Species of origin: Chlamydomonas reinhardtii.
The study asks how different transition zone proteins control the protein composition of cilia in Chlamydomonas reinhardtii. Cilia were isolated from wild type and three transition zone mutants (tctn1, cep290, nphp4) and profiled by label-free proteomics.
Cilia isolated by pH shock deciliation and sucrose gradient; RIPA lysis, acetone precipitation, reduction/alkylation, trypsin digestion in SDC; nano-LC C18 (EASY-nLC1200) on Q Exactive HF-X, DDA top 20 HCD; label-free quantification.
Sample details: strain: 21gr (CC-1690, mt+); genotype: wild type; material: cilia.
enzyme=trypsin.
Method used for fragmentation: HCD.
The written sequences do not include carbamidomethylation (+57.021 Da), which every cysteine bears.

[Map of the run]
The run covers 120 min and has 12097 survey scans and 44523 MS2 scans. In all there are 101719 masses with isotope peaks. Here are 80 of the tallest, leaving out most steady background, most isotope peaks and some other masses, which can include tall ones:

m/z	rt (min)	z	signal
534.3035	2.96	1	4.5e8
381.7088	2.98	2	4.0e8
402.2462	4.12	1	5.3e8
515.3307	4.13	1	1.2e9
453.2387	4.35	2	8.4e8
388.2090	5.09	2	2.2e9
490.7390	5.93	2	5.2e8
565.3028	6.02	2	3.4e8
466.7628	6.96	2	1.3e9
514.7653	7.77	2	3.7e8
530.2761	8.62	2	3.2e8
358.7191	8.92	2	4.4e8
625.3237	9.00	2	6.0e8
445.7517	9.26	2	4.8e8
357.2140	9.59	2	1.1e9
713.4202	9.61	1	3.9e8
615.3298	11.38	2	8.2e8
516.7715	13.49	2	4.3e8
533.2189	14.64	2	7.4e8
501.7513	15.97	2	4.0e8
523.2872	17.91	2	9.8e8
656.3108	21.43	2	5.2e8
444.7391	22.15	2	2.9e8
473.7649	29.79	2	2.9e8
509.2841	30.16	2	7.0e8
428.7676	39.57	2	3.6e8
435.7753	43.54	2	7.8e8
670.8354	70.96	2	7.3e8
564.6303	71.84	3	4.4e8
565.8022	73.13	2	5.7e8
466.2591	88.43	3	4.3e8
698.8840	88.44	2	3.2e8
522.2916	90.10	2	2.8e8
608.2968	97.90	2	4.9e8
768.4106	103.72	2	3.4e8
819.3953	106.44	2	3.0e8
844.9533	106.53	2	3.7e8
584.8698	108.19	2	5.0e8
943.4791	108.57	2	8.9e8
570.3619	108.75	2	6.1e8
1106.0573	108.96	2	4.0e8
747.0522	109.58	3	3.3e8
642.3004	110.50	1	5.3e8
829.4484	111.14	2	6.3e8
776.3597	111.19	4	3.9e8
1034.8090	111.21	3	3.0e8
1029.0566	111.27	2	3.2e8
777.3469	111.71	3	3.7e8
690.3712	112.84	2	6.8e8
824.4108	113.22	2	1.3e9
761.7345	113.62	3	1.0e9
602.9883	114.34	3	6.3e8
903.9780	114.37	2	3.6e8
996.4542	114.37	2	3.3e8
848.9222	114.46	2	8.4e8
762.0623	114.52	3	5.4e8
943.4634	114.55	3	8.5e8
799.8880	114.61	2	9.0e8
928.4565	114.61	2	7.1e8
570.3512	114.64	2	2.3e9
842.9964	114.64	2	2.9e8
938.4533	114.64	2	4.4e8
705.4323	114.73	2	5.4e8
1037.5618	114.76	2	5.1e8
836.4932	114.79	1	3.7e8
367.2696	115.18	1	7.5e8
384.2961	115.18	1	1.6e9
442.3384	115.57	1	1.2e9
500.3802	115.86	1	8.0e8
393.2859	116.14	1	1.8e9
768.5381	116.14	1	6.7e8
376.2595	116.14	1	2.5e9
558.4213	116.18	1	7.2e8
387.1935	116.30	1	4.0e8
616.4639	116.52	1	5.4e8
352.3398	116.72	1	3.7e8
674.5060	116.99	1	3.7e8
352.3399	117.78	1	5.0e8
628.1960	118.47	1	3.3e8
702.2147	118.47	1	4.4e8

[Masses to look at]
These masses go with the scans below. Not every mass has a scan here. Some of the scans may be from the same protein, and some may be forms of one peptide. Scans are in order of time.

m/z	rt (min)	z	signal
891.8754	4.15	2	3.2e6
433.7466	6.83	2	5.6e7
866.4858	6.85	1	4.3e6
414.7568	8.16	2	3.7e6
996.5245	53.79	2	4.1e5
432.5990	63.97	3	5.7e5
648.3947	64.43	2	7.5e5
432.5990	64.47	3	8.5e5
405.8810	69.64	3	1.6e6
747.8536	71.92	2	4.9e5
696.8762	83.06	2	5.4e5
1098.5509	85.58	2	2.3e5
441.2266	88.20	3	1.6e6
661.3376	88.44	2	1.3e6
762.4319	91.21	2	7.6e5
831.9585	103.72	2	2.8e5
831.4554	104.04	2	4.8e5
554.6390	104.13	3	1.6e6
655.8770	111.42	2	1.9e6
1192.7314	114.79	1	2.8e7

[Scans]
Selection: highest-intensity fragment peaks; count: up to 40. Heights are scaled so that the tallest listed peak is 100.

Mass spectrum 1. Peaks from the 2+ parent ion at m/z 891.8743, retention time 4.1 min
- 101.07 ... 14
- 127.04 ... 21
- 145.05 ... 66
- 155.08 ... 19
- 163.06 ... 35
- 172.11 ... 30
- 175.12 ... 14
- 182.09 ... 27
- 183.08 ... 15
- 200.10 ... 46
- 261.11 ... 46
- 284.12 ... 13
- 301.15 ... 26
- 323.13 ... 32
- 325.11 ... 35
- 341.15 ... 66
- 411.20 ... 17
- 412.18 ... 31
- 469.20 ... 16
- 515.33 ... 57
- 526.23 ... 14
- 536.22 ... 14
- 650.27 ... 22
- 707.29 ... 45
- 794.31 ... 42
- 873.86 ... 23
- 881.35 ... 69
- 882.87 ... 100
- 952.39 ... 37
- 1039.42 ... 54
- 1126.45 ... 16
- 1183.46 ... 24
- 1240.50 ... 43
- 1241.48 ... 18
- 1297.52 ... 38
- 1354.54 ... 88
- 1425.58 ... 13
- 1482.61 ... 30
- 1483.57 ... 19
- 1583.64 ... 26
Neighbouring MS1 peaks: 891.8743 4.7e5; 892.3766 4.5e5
Identified fragments: 101.07 [a1], 172.11 [a2], 175.12 [y1], 182.09 [b2-H2O], 183.08 [b2-NH3], 200.10 [b2], 284.12 [b3-NH3], 301.15 [b3], 341.15 [b4-NH3], 411.20 [b5-H2O], 412.18 [b5-NH3], 469.20 [b6-NH3], 526.23 [b7-NH3], 536.22 [y5], 650.27 [y7], 707.29 [y8], 881.35 [y10], 882.87 [prec-H2O²⁺], 952.39 [y11], 1039.42 [y12], 1126.45 [y13], 1183.46 [y14], 1240.50 [y15], 1297.52 [y16], 1354.54 [y17], 1425.58 [y18], 1482.61 [y19], 1583.64 [y20]
Interpretation: QATGAGGGGSSASSGGGGGCSR (0.99)

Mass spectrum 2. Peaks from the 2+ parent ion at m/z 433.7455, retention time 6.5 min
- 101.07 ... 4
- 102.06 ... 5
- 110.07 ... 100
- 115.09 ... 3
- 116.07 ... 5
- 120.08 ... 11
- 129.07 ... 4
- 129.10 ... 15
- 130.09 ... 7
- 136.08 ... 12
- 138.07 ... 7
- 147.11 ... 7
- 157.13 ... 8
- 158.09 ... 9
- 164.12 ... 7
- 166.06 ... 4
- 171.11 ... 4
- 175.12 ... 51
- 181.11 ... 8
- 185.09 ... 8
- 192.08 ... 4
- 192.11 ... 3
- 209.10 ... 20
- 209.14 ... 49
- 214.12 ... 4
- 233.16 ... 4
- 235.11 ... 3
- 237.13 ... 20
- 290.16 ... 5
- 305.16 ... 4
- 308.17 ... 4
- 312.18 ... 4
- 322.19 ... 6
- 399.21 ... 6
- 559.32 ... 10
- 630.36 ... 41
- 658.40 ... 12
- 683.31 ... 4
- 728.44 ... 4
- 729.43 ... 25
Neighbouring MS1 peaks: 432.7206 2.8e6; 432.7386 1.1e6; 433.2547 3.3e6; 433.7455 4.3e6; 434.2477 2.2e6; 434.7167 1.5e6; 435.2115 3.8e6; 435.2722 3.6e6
Identified fragments: 102.06 [E immonium], 110.07 [H immonium], 158.09 [y1-NH3], 171.11 [internal-VA], 175.12 [y1], 209.14 [a2], 214.12 [internal-AAA], 237.13 [b2], 290.16 [b3-H2O], 308.17 [b3], 559.32 [y5], 630.36 [y6], 729.43 [y7]
Interpretation: HVAAALER (0.95)

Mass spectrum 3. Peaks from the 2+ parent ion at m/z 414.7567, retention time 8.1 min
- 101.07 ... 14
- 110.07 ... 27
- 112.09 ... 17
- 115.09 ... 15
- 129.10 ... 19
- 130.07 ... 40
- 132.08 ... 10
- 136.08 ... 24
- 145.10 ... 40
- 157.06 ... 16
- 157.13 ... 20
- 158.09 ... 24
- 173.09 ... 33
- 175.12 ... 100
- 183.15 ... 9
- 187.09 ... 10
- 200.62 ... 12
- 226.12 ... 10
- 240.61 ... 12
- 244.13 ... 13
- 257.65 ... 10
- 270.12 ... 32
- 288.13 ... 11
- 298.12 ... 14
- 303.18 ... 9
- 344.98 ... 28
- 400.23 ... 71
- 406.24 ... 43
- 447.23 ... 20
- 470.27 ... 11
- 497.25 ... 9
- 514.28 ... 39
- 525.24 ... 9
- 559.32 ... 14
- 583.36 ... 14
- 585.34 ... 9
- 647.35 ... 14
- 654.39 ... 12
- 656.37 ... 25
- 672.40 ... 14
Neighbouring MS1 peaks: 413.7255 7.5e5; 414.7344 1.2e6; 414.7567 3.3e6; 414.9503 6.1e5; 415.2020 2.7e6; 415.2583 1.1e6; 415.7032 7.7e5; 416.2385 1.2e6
Identified fragments: 112.09 [R-NH3 immonium], 158.09 [y1-NH3], 175.12 [y1], 406.24 [prec-NH3²⁺], 470.27 [b4], 559.32 [y5], 583.36 [b5], 654.39 [b6]
Interpretation: LREAIAR (0.45); else RLEALAR (0.15); else other (0.40)

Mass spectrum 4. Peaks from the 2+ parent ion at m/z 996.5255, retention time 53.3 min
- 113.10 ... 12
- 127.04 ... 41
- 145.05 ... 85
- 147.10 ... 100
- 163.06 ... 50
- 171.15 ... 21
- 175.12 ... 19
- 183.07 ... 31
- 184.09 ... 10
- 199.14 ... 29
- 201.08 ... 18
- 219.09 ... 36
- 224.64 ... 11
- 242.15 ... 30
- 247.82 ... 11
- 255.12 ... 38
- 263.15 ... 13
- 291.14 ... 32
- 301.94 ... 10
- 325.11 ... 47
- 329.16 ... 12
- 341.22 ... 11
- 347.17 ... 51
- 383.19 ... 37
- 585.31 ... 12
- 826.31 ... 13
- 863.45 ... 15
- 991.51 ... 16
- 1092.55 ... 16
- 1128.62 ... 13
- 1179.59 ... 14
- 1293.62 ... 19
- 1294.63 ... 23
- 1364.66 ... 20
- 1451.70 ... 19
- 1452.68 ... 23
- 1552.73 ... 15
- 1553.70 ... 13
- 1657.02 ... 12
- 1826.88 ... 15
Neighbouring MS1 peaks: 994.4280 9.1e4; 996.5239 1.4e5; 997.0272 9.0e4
Identified fragments: 171.15 [a2], 175.12 [y1], 199.14 [b2], 863.45 [y8], 991.51 [y10], 1092.55 [y11], 1179.59 [y12], 1293.62 [y13], 1294.63 [y13 isotope], 1364.66 [y14], 1451.70 [y15], 1552.73 [y16]
Interpretation: VVLQTSANSTGASQTGTLTR (0.99)

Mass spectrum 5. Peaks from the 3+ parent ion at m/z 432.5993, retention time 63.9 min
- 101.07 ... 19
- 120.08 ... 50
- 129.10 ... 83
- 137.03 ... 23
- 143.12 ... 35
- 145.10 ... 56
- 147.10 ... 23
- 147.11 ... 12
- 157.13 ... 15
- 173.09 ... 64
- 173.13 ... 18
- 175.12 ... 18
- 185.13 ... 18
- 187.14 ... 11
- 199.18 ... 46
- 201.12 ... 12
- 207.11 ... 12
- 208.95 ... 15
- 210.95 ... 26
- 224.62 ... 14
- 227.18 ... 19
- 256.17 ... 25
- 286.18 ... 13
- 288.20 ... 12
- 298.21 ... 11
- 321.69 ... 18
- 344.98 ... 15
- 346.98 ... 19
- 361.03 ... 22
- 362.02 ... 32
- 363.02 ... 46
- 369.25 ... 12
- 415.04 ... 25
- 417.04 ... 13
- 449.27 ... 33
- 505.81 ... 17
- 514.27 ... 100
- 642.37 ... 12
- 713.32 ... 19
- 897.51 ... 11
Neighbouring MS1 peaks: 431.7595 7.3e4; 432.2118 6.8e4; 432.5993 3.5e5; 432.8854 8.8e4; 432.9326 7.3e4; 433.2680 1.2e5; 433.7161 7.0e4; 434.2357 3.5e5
Identified fragments: 101.07 [Q immonium], 145.10 [a2], 173.09 [b2], 175.12 [y1], 256.17 [internal-LAA], 286.18 [b3], 298.21 [internal-ALL], 321.69 [y6²⁺], 369.25 [internal-ALLA], 449.27 [y9²⁺], 505.81 [y10²⁺], 514.27 [y5], 642.37 [y6]
Interpretation: TALLAALKPQGGR (0.99)

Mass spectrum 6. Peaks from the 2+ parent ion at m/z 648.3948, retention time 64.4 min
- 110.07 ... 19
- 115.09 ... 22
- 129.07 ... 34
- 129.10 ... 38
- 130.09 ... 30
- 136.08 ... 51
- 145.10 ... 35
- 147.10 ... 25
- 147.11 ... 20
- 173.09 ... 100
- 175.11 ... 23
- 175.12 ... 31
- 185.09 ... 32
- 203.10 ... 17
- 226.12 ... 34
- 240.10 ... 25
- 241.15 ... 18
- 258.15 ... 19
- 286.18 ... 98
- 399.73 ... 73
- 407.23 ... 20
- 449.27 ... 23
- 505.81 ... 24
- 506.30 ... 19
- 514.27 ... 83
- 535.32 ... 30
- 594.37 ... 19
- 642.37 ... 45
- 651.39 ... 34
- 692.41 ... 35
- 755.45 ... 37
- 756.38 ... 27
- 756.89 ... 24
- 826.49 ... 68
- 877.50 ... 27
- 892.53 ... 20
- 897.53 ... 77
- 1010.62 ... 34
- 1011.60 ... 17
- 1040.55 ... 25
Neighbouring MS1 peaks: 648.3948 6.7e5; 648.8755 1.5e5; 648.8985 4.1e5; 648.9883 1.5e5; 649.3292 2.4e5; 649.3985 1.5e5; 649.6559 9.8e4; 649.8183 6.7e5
The same neutral mass as scan 5, at another charge. Recurring here: scan 5's b2, b3, y1, y5, y6, y9²⁺ and y10²⁺.
Identified fragments: 145.10 [a2], 173.09 [b2], 175.12 [y1], 226.12 [internal-PQ], 286.18 [b3], 449.27 [y9²⁺], 505.81 [y10²⁺], 514.27 [y5], 642.37 [y6], 755.45 [y7], 826.49 [y8], 897.53 [y9], 1010.62 [y10]
Interpretation: TALLAALKPQGGR (0.99)
Apparently also in the isolation window: SAVFGAIGPPRPK, 2+, precursor 648.87. Ions: 147.11 [y1], 258.15 [b3], 594.37 [y5], 651.39 [y6], 892.53 [y9]

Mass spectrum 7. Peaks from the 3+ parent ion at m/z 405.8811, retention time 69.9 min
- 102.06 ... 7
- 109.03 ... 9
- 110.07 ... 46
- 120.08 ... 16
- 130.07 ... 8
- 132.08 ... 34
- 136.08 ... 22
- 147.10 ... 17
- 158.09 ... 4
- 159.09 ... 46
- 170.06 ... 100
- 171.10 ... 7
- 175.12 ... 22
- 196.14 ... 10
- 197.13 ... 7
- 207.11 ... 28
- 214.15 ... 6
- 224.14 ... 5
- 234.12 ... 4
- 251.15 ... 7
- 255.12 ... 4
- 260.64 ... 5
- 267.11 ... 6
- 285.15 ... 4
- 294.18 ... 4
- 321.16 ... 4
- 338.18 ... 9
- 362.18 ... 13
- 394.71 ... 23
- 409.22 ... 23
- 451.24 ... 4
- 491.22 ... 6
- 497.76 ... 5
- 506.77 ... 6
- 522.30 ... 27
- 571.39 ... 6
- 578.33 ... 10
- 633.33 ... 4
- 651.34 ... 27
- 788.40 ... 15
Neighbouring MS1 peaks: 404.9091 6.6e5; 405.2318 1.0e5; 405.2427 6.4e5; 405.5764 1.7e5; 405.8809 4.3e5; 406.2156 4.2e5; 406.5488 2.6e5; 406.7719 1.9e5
Identified fragments: 102.06 [E immonium], 110.07 [H immonium], 136.08 [Y immonium], 158.09 [y1-NH3], 159.09 [W immonium], 175.12 [y1], 251.15 [internal-LH], 267.11 [internal-HE], 321.16 [y2-NH3], 338.18 [y2], 394.71 [y6²⁺], 409.22 [y3], 451.24 [y7²⁺], 506.77 [y8-NH3²⁺], 522.30 [y4], 633.33 [y5-H2O], 651.34 [y5], 788.40 [y6]
Interpretation: WQLHELAYR (0.99)

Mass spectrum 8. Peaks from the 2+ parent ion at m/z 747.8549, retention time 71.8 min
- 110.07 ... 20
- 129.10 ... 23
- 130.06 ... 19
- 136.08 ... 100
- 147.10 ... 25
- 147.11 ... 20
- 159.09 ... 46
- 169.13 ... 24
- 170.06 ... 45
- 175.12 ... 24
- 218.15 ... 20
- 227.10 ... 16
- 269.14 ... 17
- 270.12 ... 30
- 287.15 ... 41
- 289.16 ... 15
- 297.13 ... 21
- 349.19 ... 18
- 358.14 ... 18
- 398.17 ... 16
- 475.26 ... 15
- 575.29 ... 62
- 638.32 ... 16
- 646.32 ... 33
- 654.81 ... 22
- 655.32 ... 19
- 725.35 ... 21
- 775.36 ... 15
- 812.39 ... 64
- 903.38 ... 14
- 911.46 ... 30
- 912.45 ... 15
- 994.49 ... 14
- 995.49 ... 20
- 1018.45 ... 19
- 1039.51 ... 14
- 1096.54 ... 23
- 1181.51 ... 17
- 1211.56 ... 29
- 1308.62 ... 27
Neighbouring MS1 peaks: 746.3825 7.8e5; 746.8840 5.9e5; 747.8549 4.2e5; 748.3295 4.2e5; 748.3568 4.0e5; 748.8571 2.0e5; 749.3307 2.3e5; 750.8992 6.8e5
Identified fragments: 136.08 [Y immonium], 159.09 [W immonium], 175.12 [y1], 289.16 [y3], 398.17 [internal-PDGQ], 475.26 [y5], 638.32 [y6], 654.81 [y13²⁺], 725.35 [y7], 812.39 [y8], 911.46 [y9], 1039.51 [y10], 1096.54 [y11], 1211.56 [y12], 1308.62 [y13]
Interpretation: WPDGQVSSYSVGGR (0.99)
Apparently also in the isolation window: QWYDQEAPEMAK, 2+, precursor 748.33. Ions: 147.11 [y1], 218.15 [y2], 349.19 [y3], 646.32 [y6], 775.36 [y7], 1018.45 [y9], 1181.51 [y10]

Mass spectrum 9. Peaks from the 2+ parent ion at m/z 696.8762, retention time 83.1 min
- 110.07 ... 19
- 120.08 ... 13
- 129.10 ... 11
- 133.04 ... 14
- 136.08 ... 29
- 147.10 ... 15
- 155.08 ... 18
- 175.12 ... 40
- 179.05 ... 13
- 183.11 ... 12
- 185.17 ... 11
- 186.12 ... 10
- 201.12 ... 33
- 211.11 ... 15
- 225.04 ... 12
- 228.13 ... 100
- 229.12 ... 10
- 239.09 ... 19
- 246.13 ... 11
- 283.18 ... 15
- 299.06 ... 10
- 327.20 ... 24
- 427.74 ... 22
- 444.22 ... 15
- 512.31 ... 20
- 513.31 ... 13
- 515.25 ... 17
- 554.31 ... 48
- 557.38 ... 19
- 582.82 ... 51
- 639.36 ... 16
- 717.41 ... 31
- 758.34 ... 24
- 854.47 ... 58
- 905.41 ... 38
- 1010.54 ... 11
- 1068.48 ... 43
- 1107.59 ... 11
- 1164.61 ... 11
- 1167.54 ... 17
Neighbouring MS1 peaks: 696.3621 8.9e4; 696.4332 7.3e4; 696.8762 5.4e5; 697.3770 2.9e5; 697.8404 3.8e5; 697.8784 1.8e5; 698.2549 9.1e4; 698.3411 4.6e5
Identified fragments: 110.07 [H immonium], 133.04 [C(cam) immonium], 155.08 [internal-GP], 175.12 [y1], 201.12 [a2], 211.11 [b2-H2O], 229.12 [b2], 427.74 [y7²⁺], 554.31 [y10²⁺], 557.38 [y5], 582.82 [y11²⁺], 639.36 [y12²⁺], 717.41 [y6], 854.47 [y7], 1010.54 [y9], 1107.59 [y10]
Interpretation: DLGPGVHCGLLVR (0.99)

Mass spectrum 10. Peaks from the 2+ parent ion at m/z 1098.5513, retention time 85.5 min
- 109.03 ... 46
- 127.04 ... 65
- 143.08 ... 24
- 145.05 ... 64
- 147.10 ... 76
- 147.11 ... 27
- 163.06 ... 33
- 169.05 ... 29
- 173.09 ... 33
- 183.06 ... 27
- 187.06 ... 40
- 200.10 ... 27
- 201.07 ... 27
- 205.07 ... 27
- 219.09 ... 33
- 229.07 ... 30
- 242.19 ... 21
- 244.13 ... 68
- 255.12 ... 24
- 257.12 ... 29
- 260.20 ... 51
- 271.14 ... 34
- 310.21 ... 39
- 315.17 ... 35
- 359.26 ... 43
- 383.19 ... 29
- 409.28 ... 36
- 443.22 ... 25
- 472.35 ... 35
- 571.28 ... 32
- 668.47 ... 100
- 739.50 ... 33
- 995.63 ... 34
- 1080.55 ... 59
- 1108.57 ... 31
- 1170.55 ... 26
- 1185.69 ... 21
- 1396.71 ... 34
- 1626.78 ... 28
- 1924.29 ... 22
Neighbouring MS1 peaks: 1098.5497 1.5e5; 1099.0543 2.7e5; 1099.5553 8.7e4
Identified fragments: 147.11 [y1], 173.09 [b2], 242.19 [y2-H2O], 244.13 [b3], 257.12 [internal-GAQ], 260.20 [y2], 271.14 [internal-AAQ], 310.21 [internal-PVL], 315.17 [b4], 359.26 [y3], 409.28 [internal-PVLV], 443.22 [b5], 472.35 [y4], 571.28 [b6], 668.47 [y6], 739.50 [y7], 995.63 [y10]
Interpretation: TAAAQQGGDGDNDGAQAPVLVLK (0.99)

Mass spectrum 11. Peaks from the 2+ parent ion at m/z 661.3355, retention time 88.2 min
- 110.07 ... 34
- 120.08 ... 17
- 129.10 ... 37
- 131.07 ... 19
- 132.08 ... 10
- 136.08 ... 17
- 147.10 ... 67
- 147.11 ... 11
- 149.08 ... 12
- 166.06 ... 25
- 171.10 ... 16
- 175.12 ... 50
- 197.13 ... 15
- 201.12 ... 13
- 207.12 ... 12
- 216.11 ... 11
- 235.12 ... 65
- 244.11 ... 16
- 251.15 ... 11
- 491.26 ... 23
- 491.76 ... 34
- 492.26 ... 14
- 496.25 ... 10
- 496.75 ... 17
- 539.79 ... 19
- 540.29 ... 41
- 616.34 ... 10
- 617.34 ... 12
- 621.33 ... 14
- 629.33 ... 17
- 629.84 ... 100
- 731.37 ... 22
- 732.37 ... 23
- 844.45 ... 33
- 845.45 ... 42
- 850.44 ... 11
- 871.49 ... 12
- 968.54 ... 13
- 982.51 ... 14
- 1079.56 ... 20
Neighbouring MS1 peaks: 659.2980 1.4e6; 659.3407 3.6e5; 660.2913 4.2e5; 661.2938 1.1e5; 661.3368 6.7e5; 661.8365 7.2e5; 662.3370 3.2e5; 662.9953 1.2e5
Identified fragments: 110.07 [H immonium], 175.12 [y1], 216.11 [a2], 244.11 [b2], 491.26 [y8²⁺], 539.79 [y9²⁺], 616.34 [y5], 731.37 [y6], 844.45 [y7]
Interpretation: GWPHLDLEAQR (0.99)

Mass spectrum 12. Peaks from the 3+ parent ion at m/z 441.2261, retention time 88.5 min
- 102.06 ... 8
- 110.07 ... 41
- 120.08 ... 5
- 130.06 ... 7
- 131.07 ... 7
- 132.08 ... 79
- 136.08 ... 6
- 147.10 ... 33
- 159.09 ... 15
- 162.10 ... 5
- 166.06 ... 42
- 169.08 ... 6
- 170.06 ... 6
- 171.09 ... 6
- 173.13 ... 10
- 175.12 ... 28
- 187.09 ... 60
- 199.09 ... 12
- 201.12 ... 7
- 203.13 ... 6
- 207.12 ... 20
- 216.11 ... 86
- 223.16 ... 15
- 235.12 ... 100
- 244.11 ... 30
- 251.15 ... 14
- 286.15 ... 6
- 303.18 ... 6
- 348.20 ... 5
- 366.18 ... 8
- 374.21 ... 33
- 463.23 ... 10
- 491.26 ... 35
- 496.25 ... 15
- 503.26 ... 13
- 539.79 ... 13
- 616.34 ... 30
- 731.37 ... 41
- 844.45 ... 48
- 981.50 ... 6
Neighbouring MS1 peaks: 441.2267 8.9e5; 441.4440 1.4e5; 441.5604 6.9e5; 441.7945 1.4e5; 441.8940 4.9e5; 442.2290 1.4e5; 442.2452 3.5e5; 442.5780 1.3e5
Same neutral mass as scan 11, at another charge and at about the same time. Shared peaks include that scan's b2, y1, y5, y6, y7, y8²⁺ and y9²⁺.
Identified fragments: 102.06 [E immonium], 110.07 [H immonium], 159.09 [W immonium], 175.12 [y1], 207.12 [internal-PH-CO], 216.11 [a2], 223.16 [internal-HL-CO], 235.12 [internal-PH], 244.11 [b2], 251.15 [internal-HL], 286.15 [y2-NH3], 303.18 [y2], 348.20 [internal-PHL], 366.18 [internal-HLD], 374.21 [y3], 463.23 [internal-PHLD], 491.26 [y8²⁺], 503.26 [y4], 539.79 [y9²⁺], 616.34 [y5], 731.37 [y6], 844.45 [y7]
Interpretation: GWPHLDLEAQR (0.99)

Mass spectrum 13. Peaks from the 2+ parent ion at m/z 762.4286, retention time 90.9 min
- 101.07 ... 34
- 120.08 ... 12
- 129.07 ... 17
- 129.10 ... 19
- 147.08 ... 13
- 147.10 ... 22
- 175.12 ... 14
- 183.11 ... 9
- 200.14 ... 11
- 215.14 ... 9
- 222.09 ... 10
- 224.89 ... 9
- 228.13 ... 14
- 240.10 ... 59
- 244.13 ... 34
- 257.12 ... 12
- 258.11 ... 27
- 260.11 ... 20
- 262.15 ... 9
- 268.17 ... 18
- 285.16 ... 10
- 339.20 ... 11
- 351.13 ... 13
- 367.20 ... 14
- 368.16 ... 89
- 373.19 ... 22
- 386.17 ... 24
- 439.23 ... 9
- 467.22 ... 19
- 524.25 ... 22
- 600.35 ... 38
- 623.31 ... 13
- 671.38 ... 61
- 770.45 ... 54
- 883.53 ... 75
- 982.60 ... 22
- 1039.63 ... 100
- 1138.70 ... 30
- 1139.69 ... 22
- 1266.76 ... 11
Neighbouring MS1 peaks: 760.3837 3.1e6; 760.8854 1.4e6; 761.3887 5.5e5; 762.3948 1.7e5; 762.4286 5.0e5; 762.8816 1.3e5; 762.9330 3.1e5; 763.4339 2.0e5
Identified fragments: 101.07 [Q immonium], 175.12 [y1], 200.14 [internal-QV-CO], 228.13 [internal-QV], 240.10 [b2-H2O], 257.12 [internal-QQ], 258.11 [b2], 262.15 [y2], 268.17 [internal-VAP], 285.16 [internal-QVG], 339.20 [internal-APVA], 368.16 [b3-H2O], 386.17 [b3], 467.22 [b4-H2O], 524.25 [b5-H2O], 600.35 [y6], 623.31 [b6-H2O], 671.38 [y7], 770.45 [y8], 883.53 [y9], 982.60 [y10], 1039.63 [y11], 1138.70 [y12], 1266.76 [y13]
Interpretation: EQQVGVLVAPVAASR (0.90)

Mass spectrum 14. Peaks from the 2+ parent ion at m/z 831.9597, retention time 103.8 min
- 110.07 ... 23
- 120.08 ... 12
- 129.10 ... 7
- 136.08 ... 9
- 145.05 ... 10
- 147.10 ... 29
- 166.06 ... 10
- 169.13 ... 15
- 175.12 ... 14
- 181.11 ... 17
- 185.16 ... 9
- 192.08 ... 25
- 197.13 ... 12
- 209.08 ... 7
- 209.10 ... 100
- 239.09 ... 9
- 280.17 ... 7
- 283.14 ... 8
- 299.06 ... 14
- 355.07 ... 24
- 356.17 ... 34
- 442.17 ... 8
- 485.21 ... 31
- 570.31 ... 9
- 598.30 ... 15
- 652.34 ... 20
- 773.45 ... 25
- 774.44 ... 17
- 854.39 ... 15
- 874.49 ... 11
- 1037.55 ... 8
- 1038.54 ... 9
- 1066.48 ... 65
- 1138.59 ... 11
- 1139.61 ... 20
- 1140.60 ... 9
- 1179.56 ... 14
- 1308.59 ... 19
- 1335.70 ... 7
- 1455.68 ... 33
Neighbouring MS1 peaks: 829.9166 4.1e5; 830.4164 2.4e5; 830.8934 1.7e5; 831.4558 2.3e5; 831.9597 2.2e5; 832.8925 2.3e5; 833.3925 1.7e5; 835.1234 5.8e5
Identified fragments: 110.07 [H immonium], 136.08 [Y immonium], 175.12 [y1], 185.16 [a2], 773.45 [y7], 874.49 [y8], 1037.55 [y9], 1138.59 [y10]
Interpretation: VLDPVTYTPLPHGPR with an M+1 precursor (0.85); else other (0.15)

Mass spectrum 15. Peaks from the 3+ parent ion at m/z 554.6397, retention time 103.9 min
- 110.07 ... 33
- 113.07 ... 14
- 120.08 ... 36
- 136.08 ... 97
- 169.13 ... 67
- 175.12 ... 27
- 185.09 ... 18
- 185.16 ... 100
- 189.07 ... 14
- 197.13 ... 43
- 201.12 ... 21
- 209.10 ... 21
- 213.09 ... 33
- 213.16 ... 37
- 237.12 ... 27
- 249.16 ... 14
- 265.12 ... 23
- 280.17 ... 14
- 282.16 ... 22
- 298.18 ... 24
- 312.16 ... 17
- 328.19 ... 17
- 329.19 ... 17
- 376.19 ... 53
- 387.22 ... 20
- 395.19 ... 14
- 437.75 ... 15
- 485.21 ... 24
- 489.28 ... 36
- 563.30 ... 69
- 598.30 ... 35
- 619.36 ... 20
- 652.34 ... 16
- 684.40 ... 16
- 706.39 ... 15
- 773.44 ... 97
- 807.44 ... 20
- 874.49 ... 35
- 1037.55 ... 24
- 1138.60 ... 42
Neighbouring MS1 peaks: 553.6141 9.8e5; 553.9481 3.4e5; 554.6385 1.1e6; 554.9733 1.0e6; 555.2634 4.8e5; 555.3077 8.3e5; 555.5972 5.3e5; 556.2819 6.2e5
Identified fragments: 110.07 [H immonium], 136.08 [Y immonium], 169.13 [internal-PV-CO], 175.12 [y1], 185.09 [internal-DP-CO], 185.16 [a2], 197.13 [internal-PV], 201.12 [internal-VT], 213.09 [internal-DP], 213.16 [b2], 237.12 [internal-TY-CO], 265.12 [internal-TY], 280.17 [internal-PVT-H2O], 282.16 [y5²⁺], 298.18 [internal-PVT], 312.16 [internal-DPV], 328.19 [b3], 329.19 [y3], 387.22 [y7²⁺], 437.75 [y8²⁺], 563.30 [y5], 773.44 [y7], 874.49 [y8], 1037.55 [y9], 1138.60 [y10]
Interpretation: VLDPVTYTPLPHGPR (0.99)

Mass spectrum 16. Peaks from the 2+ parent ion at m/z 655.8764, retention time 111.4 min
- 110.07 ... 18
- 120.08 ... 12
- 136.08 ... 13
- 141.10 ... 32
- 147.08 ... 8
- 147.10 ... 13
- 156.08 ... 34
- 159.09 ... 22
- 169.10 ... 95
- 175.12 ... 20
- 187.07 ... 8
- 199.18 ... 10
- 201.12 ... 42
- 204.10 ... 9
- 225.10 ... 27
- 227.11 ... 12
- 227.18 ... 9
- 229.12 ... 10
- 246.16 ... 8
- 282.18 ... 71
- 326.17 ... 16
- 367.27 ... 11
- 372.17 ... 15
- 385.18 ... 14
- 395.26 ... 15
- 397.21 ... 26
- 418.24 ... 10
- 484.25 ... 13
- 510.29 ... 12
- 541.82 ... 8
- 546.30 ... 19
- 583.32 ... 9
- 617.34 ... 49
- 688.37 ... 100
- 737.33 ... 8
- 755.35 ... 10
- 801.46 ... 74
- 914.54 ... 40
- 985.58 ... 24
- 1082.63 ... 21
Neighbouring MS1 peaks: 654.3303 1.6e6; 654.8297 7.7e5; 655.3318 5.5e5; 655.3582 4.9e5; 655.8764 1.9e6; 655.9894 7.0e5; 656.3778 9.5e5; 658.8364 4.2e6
Identified fragments: 141.10 [internal-PA-CO], 169.10 [internal-PA], 175.12 [y1], 199.18 [internal-LL-CO], 201.12 [a2], 227.18 [internal-LL], 229.12 [b2], 246.16 [y2], 282.18 [internal-LPA], 326.17 [b3], 395.26 [internal-LPAL], 397.21 [b4], 418.24 [y4], 510.29 [b5], 541.82 [y11²⁺], 546.30 [y5], 617.34 [y6], 688.37 [y7], 801.46 [y8], 914.54 [y9], 985.58 [y10], 1082.63 [y11]
Interpretation: DLPALLAAQATAR (0.99)

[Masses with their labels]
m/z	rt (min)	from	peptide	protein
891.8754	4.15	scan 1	QATGAGGGGSSASSGGGGGCSR	Uncharacterized protein (A0A2K3CT47)
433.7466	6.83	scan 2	HVAAALER	Uncharacterized protein (A0A2K3CT47)
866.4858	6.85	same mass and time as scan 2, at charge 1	HVAAALER	Uncharacterized protein (A0A2K3CT47)
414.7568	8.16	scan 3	LREAIAR (only a guess)	-
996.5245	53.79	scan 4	VVLQTSANSTGASQTGTLTR	Uncharacterized protein (A0A2K3CT47)
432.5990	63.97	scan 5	TALLAALKPQGGR	Uncharacterized protein (A0A2K3CT47)
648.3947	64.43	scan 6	TALLAALKPQGGR	Uncharacterized protein (A0A2K3CT47)
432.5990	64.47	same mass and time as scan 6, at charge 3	TALLAALKPQGGR	Uncharacterized protein (A0A2K3CT47)
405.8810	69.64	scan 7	WQLHELAYR	Uncharacterized protein (A0A2K3CT47)
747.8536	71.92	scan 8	WPDGQVSSYSVGGR	Uncharacterized protein (A0A2K3CT47)
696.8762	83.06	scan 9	DLGPGVHCGLLVR	Uncharacterized protein (A0A2K3CT47)
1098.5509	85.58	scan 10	TAAAQQGGDGDNDGAQAPVLVLK	Uncharacterized protein (A0A2K3CT47)
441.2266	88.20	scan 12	GWPHLDLEAQR	Uncharacterized protein (A0A2K3CT47)
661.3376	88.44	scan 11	GWPHLDLEAQR	Uncharacterized protein (A0A2K3CT47)
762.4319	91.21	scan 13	EQQVGVLVAPVAASR	Uncharacterized protein (A0A2K3CT47)
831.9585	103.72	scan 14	VLDPVTYTPLPHGPR with an M+1 precursor	Uncharacterized protein (A0A2K3CT47)
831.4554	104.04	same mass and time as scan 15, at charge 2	VLDPVTYTPLPHGPR	Uncharacterized protein (A0A2K3CT47)
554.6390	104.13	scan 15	VLDPVTYTPLPHGPR	Uncharacterized protein (A0A2K3CT47)
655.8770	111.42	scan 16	DLPALLAAQATAR	Uncharacterized protein (A0A2K3CT47)
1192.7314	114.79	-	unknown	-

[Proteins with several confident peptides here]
- Scans 1, 2, 4, 5, 6, 7, 8, 9, 10, 11, 12, 13, 14, 15 and 16: 12 peptides of Uncharacterized protein (CHLRE_16g654800v5, A0A2K3CT47). These scans cover residues 354-362, 487-499, 598-610, 907-920, 1217-1229, 1299-1313, 1451-1470, 1647-1661, 1781-1791 and 1853-1905 of its 3392 residues.